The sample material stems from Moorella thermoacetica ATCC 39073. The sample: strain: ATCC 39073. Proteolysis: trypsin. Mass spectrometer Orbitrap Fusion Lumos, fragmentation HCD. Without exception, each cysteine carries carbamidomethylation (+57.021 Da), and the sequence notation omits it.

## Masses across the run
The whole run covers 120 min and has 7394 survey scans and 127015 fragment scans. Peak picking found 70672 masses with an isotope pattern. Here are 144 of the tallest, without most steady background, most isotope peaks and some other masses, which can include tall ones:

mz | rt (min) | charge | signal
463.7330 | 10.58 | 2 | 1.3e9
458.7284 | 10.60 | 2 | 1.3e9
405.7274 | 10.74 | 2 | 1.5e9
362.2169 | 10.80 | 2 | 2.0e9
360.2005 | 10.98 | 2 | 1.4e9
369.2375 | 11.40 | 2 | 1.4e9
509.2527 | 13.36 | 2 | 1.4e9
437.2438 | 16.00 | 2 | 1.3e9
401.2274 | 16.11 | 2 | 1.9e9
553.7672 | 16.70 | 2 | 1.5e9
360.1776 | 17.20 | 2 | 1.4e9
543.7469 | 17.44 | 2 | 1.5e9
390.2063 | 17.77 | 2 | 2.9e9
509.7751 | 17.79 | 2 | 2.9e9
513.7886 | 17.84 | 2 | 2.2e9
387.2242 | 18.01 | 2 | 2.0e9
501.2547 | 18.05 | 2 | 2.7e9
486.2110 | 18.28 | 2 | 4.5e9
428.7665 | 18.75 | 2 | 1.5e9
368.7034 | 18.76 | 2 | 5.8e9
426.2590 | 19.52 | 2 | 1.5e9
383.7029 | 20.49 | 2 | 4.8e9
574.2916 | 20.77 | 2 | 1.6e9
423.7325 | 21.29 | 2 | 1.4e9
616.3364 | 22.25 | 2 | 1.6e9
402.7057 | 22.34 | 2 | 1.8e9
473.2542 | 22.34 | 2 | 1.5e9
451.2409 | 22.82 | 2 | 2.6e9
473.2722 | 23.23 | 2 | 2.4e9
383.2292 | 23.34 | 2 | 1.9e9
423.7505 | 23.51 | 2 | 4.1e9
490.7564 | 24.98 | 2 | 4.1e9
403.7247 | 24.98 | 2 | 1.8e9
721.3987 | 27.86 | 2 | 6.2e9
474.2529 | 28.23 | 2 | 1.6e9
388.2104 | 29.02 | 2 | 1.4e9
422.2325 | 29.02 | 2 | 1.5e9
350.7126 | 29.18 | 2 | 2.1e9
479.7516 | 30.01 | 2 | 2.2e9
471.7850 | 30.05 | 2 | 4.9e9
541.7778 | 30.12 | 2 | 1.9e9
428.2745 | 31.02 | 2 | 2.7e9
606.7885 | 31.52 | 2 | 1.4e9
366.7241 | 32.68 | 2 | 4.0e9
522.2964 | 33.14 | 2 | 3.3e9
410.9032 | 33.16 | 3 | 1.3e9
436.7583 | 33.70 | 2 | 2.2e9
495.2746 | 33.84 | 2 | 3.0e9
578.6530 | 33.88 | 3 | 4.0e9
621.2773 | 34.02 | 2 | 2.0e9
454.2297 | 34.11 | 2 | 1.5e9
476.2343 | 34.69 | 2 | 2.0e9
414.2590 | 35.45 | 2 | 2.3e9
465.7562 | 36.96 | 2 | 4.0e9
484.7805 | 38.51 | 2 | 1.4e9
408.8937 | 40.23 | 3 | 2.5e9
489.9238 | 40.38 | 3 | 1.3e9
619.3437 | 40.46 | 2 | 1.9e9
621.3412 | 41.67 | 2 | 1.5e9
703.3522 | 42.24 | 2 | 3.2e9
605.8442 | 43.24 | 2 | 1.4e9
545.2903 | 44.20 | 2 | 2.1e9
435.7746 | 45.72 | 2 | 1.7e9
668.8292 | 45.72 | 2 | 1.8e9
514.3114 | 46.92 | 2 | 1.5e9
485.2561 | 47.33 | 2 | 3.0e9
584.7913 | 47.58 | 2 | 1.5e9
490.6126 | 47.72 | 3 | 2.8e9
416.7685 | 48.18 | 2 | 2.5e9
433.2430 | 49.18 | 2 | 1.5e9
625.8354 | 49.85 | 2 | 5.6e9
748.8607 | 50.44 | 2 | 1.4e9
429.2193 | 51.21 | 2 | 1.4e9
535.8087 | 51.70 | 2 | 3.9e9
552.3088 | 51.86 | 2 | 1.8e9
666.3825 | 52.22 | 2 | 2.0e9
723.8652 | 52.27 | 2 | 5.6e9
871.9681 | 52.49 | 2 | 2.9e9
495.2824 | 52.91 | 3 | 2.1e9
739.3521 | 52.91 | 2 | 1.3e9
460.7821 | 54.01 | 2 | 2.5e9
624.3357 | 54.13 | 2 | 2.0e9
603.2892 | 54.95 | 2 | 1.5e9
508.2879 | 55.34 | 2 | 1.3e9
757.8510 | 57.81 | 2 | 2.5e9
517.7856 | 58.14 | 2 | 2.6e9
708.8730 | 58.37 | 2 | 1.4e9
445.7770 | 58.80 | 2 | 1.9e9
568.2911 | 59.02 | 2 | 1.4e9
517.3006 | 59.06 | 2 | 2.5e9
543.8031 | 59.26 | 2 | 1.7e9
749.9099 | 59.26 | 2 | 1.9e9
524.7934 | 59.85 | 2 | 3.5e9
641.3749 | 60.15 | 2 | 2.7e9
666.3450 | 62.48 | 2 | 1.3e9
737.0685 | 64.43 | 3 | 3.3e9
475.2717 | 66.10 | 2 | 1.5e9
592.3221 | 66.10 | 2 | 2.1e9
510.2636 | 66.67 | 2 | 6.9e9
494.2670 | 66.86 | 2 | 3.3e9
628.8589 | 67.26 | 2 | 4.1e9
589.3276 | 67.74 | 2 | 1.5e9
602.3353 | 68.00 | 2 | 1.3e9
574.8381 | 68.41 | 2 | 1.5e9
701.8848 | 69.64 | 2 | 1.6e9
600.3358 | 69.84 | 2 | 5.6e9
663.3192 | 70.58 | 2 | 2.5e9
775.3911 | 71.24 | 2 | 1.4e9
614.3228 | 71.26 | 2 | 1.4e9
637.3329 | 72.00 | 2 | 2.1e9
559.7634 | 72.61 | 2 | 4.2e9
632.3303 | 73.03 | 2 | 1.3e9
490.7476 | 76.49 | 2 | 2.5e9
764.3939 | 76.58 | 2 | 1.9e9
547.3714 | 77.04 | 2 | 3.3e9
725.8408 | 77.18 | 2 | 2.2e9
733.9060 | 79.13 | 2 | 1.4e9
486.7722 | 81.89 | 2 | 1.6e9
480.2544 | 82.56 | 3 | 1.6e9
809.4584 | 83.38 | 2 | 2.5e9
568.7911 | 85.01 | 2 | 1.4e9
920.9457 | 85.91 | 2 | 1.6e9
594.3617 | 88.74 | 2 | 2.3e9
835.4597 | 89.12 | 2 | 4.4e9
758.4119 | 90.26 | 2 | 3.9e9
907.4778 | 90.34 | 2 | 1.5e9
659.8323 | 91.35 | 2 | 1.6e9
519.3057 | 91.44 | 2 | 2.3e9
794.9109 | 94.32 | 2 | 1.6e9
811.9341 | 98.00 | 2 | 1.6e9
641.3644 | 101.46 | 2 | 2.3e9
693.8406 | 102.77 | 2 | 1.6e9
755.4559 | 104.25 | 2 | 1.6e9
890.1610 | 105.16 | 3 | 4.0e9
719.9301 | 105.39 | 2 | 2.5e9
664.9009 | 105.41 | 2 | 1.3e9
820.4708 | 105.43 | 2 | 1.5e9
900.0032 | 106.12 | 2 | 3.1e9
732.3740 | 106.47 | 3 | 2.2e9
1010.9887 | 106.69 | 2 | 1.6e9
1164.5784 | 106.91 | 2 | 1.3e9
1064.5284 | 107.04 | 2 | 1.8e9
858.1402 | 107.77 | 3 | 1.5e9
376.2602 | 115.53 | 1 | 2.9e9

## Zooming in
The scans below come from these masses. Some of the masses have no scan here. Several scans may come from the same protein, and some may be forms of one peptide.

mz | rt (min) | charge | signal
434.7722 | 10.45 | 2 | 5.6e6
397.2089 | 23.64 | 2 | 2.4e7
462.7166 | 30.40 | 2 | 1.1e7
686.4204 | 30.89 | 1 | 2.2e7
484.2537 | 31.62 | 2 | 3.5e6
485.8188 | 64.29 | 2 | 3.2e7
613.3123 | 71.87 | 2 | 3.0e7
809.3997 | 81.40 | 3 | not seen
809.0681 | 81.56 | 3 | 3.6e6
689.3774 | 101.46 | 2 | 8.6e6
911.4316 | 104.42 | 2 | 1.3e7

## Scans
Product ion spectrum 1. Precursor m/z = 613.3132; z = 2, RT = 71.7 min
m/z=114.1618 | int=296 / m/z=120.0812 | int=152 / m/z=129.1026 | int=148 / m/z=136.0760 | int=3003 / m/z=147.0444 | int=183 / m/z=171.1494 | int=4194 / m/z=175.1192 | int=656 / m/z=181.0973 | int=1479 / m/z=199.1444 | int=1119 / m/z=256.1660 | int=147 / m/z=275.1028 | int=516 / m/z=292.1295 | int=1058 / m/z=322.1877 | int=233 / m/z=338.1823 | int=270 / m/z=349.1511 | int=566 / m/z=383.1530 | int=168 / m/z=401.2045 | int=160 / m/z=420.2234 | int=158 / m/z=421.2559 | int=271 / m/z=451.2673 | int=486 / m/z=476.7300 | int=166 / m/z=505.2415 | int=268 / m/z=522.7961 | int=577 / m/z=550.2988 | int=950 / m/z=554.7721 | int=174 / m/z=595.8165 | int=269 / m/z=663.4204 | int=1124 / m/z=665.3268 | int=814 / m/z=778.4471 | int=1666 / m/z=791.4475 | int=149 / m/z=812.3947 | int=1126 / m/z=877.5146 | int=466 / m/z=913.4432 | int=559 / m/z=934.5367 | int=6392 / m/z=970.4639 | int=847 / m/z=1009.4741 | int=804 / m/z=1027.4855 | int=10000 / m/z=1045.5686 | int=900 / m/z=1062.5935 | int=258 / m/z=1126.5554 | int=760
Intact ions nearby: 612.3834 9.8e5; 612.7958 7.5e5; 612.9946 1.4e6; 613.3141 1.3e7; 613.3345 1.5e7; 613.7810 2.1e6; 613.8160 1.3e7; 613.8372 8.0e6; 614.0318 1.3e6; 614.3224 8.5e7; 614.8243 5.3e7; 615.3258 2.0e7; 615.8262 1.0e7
Candidate: VVGGTFDEVFR 0.99
From: Ribonuclease J (rnj, Q2RJK6)
Fragment assignments:
F immonium 120.0812
a2+ 171.1494
y1+ 175.1192
b2+ 199.1444
b3+ 256.1660
y2+ 322.1877
y3+ 421.2559
y8-H2O++ 476.7300
y9-H2O++ 505.2415
y4+ 550.2988
y10-H2O++ 554.7721
y5+ 665.3268
y6+ 812.3947
y7+ 913.4432
y8+ 970.4639
y9-H2O+ 1009.4741
y9+ 1027.4855
y10+ 1126.5554
Likely co-fragmented peptide: YQGVDLVIYR/2 at m/z 613.33, with b2+ 292.1295, y2+ 338.1823, b3+ 349.1511, y3+ 451.2673, y5+ 663.4204, y6+ 778.4471, y7+ 877.5146, y8+ 934.5367, y9+ 1062.5935

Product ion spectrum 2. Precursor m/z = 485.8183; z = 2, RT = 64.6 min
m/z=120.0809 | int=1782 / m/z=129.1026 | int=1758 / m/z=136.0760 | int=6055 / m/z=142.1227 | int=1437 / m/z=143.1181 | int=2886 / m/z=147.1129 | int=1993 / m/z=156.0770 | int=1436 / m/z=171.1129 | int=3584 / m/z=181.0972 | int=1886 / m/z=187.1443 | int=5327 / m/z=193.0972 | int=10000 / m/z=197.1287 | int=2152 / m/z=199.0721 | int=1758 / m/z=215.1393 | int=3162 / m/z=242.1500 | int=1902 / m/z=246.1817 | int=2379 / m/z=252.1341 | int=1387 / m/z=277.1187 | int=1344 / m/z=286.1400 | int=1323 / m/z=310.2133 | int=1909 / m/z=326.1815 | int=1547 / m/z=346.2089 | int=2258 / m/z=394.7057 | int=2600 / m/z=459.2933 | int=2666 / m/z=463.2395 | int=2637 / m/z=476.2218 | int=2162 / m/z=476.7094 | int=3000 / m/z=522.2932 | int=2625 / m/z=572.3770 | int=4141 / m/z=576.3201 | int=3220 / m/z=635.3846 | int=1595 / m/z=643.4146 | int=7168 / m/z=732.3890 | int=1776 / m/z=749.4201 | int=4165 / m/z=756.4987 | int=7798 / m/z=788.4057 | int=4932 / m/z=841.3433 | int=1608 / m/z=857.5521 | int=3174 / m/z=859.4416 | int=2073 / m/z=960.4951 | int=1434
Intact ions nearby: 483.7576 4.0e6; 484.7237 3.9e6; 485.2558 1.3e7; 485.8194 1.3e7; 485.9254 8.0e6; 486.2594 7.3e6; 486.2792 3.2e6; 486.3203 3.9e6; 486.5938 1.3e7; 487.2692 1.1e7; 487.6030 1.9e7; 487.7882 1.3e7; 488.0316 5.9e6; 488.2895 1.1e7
Candidate: LTLALIQAK 0.99
From: Ribonuclease J (rnj, Q2RJK6)
Fragment assignments:
y1-H2O+ 129.1026
y1+ 147.1129
a2+ 187.1443
b2-H2O+ 197.1287
b2+ 215.1393
b3-H2O+ 310.2133
y3+ 346.2089
y4+ 459.2933
y5+ 572.3770
y6+ 643.4146
y7+ 756.4987
y8+ 857.5521

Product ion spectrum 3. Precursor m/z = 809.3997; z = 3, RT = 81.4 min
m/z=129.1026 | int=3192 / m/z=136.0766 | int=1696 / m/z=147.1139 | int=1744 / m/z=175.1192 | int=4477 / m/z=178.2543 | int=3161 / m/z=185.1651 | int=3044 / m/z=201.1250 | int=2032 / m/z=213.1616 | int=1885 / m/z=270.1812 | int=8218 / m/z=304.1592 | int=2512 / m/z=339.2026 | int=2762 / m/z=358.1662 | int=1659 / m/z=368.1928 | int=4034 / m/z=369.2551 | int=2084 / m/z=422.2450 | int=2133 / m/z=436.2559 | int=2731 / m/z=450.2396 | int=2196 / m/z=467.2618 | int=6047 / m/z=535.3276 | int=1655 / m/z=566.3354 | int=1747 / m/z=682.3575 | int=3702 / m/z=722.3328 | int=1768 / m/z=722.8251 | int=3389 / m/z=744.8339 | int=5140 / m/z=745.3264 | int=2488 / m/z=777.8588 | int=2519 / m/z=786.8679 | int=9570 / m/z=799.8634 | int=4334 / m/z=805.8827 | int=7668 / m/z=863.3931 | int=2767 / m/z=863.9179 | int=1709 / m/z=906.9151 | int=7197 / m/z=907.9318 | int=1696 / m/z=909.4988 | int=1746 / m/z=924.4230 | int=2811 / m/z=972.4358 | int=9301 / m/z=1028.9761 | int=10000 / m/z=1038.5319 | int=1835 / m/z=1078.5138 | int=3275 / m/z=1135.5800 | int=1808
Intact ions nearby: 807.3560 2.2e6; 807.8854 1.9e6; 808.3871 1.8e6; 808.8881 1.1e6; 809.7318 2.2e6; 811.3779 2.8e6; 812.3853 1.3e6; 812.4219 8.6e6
Candidate: GVLVLMSDSTNVERPGFTMSER picked at isotope +1 0.90
From: Ribonuclease J (rnj, Q2RJK6)
Fragment assignments:
a2+ 129.1026
y1+ 175.1192
internal-VL-CO 185.1651
internal-VL 213.1616
b3+ 270.1812
y2+ 304.1592
b4+ 369.2551
y14++ 805.8827
y15++ 863.3931
y16++ 906.9151
y8+ 924.4230
y17++ 972.4358
y18++ 1028.9761
y19++ 1078.5138

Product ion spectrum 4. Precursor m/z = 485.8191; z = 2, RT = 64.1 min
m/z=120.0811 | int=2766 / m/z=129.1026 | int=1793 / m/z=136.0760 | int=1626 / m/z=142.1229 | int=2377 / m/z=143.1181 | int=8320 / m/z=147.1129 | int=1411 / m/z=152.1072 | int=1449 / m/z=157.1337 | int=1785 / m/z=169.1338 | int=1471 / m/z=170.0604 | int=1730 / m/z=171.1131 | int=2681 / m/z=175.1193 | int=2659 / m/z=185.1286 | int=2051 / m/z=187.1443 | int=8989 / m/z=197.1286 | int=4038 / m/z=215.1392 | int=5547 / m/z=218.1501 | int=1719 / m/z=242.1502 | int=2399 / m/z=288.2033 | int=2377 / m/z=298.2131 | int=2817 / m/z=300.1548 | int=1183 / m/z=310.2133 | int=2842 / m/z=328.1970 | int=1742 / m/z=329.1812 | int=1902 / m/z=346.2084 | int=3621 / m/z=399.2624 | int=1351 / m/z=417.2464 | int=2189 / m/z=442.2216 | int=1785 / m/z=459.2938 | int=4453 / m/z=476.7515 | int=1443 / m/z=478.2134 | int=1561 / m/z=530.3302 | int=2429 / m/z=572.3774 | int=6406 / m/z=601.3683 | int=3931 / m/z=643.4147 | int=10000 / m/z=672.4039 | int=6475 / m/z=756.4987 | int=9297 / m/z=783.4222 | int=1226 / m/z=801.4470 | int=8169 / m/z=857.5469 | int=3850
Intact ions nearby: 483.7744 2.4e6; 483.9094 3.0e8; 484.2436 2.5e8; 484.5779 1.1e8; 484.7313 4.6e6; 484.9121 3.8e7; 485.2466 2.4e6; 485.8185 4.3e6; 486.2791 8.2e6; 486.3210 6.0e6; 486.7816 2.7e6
Same precursor as scan 2 and at about the same time. Shared peaks include scan 2's b2+, y1+, y3+, y4+, y5+, y6+, y7+ and y8+.
Candidate: LTLALIQAK 0.99
From: Ribonuclease J (rnj, Q2RJK6)
Fragment assignments:
y1-H2O+ 129.1026
y1+ 147.1129
internal-LA-CO 157.1337
internal-LA 185.1286
a2+ 187.1443
b2-H2O+ 197.1286
b2+ 215.1392
y2+ 218.1501
internal-IQ 242.1502
internal-LAL 298.2131
b3-H2O+ 310.2133
y3-H2O+ 328.1970
y3-NH3+ 329.1812
y3+ 346.2084
b4+ 399.2624
y4+ 459.2938
y5+ 572.3774
y6+ 643.4147
y7+ 756.4987
y8+ 857.5469
Likely co-fragmented peptide: GIEAALELR/2 at m/z 486.28, with b2+ 171.1131, y1+ 175.1193, y2+ 288.2033, b3+ 300.1548, y3+ 417.2464, y4+ 530.3302, y5+ 601.3683, y6+ 672.4039, y7+ 801.4470

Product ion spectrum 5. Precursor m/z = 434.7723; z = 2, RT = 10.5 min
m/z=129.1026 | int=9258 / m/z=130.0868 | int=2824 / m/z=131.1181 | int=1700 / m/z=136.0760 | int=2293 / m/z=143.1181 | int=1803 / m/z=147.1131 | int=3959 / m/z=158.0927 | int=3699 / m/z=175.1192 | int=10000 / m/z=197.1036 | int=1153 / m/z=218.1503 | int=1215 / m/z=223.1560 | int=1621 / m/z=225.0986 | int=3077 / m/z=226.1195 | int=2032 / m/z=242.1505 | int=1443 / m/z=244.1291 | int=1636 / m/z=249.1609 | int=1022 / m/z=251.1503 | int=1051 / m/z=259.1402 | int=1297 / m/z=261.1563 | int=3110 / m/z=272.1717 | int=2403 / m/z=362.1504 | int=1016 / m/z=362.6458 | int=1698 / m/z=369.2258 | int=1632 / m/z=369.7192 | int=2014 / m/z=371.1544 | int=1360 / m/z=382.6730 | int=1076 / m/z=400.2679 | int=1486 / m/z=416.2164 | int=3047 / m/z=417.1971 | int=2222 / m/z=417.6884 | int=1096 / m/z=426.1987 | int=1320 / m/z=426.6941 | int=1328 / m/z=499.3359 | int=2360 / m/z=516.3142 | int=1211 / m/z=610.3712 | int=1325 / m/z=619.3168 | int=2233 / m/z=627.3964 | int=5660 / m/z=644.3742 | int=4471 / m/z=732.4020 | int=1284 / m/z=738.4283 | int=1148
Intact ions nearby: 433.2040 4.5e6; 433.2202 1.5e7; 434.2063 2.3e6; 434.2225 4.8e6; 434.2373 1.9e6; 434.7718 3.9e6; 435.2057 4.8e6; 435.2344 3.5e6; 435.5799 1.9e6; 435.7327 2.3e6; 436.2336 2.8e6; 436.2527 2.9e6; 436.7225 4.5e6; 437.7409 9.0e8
Candidate: LQQVKPR 0.99
From: Ribonuclease J (rnj, Q2RJK6)
Fragment assignments:
y1-NH3+ 158.0927
y1+ 175.1192
b2+ 242.1505
y2+ 272.1717
y6-NH3++ 369.7192
y3+ 400.2679
y4+ 499.3359
y5-NH3+ 610.3712
y5+ 627.3964
y6-NH3+ 738.4283

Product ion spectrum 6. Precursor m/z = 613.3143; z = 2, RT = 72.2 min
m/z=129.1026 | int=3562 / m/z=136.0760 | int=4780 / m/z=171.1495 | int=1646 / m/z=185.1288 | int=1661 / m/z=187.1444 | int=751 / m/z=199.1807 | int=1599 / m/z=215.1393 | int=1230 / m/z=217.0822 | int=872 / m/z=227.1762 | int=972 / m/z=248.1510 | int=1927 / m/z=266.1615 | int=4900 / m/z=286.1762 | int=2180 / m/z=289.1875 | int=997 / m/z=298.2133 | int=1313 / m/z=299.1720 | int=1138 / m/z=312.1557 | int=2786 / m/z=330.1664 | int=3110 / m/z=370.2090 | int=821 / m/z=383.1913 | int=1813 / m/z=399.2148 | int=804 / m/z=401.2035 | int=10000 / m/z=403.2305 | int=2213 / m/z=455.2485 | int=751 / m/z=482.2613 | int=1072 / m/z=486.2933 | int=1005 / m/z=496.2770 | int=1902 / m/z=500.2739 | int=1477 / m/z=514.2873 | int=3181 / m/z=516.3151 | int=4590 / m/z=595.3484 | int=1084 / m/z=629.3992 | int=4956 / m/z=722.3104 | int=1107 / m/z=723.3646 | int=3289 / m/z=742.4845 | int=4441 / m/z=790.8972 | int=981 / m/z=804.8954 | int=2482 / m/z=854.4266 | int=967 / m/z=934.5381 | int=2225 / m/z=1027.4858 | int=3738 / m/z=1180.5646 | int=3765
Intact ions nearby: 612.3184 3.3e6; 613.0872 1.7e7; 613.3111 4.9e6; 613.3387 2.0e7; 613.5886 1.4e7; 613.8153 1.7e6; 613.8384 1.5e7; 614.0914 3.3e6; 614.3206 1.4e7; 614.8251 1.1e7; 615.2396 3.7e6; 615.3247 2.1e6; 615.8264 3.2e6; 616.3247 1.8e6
Candidate: VVGGTFDEVFR 0.60
From: Ribonuclease J (rnj, Q2RJK6), if the peptide is right
Fragment assignments:
a2+ 171.1495
y9+ 1027.4858
Likely co-fragmented peptide: HKPIFTPHVDTGDYVIIINAAK/4 at m/z 613.09, with b2+ 266.1615, y3+ 289.1875, y4+ 403.2305, y5+ 516.3151, y6+ 629.3992, y7+ 742.4845

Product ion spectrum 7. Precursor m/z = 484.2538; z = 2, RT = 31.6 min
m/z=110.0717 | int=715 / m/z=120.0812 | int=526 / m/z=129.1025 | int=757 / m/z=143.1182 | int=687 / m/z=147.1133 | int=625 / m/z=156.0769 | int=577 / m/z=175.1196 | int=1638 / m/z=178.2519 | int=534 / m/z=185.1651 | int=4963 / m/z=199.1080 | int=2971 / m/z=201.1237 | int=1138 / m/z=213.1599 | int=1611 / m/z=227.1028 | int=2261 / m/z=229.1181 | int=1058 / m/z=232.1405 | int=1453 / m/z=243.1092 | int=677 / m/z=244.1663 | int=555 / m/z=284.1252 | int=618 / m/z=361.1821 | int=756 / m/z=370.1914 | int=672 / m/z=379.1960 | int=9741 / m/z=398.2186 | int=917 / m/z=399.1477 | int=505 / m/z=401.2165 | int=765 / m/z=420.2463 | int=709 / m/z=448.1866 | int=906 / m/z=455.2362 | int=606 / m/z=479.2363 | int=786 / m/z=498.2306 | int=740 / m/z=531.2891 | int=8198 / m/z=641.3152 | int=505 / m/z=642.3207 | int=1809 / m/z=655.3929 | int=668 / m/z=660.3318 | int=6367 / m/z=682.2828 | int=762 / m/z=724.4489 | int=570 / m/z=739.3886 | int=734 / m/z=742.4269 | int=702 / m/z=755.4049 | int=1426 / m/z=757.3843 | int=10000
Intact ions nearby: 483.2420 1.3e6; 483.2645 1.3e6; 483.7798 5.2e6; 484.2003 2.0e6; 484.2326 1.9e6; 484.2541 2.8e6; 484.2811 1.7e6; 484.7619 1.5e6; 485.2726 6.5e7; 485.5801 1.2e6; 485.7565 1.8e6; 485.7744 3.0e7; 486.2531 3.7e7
Candidate: VEFIHVSH 0.50
From: Ribonuclease J (rnj, Q2RJK6), if the peptide is right
Fragment assignments:
H immonium 110.0717
F immonium 120.0812
y1+ 156.0769
a2+ 201.1237
b2+ 229.1181
y2+ 243.1092
y4+ 479.2363
y6+ 739.3886

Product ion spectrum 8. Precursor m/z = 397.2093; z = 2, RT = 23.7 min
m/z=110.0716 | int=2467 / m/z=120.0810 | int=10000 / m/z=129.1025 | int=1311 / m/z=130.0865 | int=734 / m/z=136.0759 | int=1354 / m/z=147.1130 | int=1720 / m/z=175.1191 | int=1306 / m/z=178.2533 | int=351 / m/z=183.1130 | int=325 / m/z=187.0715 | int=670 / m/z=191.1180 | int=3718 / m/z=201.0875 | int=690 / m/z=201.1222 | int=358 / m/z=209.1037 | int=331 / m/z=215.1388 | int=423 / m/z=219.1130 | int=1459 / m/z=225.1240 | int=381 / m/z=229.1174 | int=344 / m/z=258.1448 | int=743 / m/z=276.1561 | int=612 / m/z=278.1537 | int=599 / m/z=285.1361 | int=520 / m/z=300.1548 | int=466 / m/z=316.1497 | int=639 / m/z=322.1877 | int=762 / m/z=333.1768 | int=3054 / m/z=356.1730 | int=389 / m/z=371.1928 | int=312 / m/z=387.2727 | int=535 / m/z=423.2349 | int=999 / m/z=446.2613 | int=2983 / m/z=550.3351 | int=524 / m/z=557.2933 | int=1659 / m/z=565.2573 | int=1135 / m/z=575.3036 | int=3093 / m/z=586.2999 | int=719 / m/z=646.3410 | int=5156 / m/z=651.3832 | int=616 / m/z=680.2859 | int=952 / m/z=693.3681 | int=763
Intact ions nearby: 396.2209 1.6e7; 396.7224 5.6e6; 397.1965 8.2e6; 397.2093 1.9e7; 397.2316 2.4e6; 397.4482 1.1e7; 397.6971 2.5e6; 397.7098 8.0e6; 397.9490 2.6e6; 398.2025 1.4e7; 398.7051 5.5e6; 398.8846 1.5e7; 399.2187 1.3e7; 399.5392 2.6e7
Candidate: FAELGEK 0.99
From: Ribonuclease J (rnj, Q2RJK6)
Fragment assignments:
F immonium 120.0810
y1-H2O+ 129.1025
y1-NH3+ 130.0865
y1+ 147.1130
internal-GE 187.0715
a2+ 191.1180
internal-AE 201.0875
b2+ 219.1130
y2-H2O+ 258.1448
y2+ 276.1561
internal-ELG 300.1548
y3-NH3+ 316.1497
y3+ 333.1768
internal-AELG 371.1928
y4+ 446.2613
y5-H2O+ 557.2933
y5+ 575.3036
y6+ 646.3410

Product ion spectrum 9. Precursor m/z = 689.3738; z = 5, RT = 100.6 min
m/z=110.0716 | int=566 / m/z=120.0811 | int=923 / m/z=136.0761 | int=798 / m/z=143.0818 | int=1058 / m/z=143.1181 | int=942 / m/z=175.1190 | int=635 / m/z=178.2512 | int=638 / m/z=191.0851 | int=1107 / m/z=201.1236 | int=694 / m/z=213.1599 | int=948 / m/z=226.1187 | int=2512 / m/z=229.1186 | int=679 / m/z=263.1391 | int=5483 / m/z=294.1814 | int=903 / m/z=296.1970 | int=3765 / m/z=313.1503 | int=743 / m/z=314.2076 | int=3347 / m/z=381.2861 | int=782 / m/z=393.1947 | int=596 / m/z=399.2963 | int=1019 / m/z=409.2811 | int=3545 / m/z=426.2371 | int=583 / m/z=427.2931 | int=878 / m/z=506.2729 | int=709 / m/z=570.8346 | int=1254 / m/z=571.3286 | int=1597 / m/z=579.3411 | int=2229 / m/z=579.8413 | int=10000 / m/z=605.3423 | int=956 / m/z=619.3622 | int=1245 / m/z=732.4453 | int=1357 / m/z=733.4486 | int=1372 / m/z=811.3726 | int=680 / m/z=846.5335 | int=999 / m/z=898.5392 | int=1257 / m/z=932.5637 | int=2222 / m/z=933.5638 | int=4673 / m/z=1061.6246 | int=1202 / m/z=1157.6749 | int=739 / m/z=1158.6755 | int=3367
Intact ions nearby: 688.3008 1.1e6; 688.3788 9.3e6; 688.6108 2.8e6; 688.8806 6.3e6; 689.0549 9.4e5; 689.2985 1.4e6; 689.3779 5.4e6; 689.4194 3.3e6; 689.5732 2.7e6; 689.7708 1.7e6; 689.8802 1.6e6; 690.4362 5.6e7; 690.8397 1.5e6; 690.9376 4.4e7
Candidate: no reliable match

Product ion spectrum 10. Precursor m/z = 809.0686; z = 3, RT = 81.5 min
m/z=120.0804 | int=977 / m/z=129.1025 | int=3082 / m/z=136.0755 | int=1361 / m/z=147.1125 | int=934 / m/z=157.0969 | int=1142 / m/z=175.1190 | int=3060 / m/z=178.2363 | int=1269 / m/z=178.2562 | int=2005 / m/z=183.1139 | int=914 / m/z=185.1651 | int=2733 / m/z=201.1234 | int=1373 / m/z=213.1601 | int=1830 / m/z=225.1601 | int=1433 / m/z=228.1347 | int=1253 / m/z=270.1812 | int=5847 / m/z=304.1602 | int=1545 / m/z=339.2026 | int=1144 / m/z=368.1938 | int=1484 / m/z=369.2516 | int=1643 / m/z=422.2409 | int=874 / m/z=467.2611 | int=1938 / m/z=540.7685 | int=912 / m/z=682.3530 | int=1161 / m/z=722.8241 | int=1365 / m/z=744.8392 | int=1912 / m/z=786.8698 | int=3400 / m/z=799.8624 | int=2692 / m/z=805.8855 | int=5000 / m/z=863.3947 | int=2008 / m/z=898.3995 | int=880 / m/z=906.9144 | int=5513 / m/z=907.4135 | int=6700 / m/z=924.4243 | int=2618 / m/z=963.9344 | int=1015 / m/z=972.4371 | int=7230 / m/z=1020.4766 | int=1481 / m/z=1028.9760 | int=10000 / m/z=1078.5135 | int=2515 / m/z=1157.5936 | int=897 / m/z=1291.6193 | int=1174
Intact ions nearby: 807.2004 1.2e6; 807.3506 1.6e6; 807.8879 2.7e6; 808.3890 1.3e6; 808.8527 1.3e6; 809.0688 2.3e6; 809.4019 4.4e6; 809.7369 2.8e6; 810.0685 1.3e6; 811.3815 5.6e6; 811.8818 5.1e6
Candidate: GVLVLMSDSTNVERPGFTMSER 0.99
From: Ribonuclease J (rnj, Q2RJK6)
Fragment assignments:
F immonium 120.0804
a2+ 129.1025
b2+ 157.0969
y1+ 175.1190
internal-VL-CO 185.1651
internal-VL 213.1601
b3+ 270.1812
y2+ 304.1602
b4+ 369.2516
y9++ 540.7685
y14++ 805.8855
y15++ 863.3947
y16-NH3++ 898.3995
y16++ 906.9144
y8-NH3+ 907.4135
y8+ 924.4243
y17-NH3++ 963.9344
y17++ 972.4371
y18-NH3++ 1020.4766
y18++ 1028.9760
y19++ 1078.5135
y11-NH3+ 1291.6193

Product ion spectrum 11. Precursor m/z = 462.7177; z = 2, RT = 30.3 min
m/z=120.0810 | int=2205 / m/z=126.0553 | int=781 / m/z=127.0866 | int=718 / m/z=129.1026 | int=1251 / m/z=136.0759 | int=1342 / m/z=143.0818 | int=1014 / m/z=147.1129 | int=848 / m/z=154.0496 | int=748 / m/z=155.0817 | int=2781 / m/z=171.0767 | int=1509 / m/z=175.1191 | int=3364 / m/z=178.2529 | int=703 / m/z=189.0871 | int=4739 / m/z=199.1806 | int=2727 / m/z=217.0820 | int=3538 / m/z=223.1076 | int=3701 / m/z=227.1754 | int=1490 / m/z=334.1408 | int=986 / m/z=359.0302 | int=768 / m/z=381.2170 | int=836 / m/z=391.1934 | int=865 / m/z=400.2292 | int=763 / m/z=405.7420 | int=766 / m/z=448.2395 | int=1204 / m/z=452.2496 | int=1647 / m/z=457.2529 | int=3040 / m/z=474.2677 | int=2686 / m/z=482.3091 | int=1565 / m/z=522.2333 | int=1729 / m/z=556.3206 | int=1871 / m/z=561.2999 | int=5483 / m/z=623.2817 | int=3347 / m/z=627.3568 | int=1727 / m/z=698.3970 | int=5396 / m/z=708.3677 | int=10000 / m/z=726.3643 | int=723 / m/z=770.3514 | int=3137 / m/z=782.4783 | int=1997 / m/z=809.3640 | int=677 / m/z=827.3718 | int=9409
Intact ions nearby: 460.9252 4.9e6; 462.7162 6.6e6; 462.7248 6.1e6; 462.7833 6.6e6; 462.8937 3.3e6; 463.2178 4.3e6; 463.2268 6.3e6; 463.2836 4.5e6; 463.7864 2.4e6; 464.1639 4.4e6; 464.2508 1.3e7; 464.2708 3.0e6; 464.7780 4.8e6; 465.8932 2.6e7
Candidate: PGFTMSER 0.99
From: Ribonuclease J (rnj, Q2RJK6)
Fragment assignments:
F immonium 120.0810
a2+ 127.0866
b2+ 155.0817
y1+ 175.1191
y3+ 391.1934
y4+ 522.2333
y5+ 623.2817
y6+ 770.3514
y7-H2O+ 809.3640
y7+ 827.3718

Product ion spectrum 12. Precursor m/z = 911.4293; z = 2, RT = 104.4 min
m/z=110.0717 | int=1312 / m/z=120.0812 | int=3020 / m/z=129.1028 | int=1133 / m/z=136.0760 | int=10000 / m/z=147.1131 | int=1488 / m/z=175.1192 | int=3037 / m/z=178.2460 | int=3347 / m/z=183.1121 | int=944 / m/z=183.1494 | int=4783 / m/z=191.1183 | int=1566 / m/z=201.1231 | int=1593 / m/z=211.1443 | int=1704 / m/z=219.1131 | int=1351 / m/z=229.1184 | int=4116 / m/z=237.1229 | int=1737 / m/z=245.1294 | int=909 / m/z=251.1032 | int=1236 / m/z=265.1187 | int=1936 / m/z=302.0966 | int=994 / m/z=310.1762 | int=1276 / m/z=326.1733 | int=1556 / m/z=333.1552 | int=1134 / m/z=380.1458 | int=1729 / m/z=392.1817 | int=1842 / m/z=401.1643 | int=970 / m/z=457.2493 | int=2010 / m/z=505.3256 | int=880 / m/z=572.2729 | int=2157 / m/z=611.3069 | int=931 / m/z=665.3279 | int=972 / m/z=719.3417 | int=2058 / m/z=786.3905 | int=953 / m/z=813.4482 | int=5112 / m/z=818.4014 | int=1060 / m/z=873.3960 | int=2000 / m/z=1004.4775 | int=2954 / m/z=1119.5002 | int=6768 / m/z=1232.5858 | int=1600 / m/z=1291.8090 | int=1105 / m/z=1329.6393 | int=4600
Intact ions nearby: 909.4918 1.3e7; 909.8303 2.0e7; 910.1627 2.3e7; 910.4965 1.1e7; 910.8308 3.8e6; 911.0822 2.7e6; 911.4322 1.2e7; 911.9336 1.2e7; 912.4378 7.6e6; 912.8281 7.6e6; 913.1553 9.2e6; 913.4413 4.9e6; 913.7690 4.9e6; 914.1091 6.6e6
Candidate: IDYTPIDGEVFDFYK 0.90
From: Ribonuclease J (rnj, Q2RJK6)
Fragment assignments:
F immonium 120.0812
y1-H2O+ 129.1028
Y immonium 136.0760
y1+ 147.1131
internal-PI-CO 183.1494
a2+ 201.1231
internal-PI 211.1443
b2+ 229.1184
internal-YT-CO 237.1229
internal-YT 265.1187
internal-DGE 302.0966
y2+ 310.1762
internal-PID 326.1733
internal-DYT 380.1458
b3+ 392.1817
internal-DGEV 401.1643
y3+ 457.2493
y4+ 572.2729
internal-PIDGEV 611.3069
y11++ 665.3279
y5+ 719.3417
b7+ 818.4014
y8+ 1004.4775
y9+ 1119.5002
y10+ 1232.5858
y11+ 1329.6393

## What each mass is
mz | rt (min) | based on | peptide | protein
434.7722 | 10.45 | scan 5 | LQQVKPR | rnj
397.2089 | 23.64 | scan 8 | FAELGEK | rnj
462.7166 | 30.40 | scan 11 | PGFTMSER | rnj
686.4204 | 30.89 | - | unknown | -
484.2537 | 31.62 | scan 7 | VEFIHVSH (uncertain) | rnj, if the peptide is right
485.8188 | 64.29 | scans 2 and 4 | LTLALIQAK | rnj
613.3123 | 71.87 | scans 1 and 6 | VVGGTFDEVFR | rnj
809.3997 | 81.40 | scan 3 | GVLVLMSDSTNVERPGFTMSER picked at isotope +1 | rnj
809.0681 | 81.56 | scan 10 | GVLVLMSDSTNVERPGFTMSER | rnj
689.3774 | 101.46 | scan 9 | unknown | -
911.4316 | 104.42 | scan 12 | IDYTPIDGEVFDFYK | rnj

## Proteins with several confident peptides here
- Scans 1, 2, 3, 4, 5, 8, 10, 11 and 12: 7 peptides of Ribonuclease J (rnj, Q2RJK6). These scans cover residues 98-106, 118-124 and 166-220 of its 555 residues. Scans 6 and 7 may belong here too.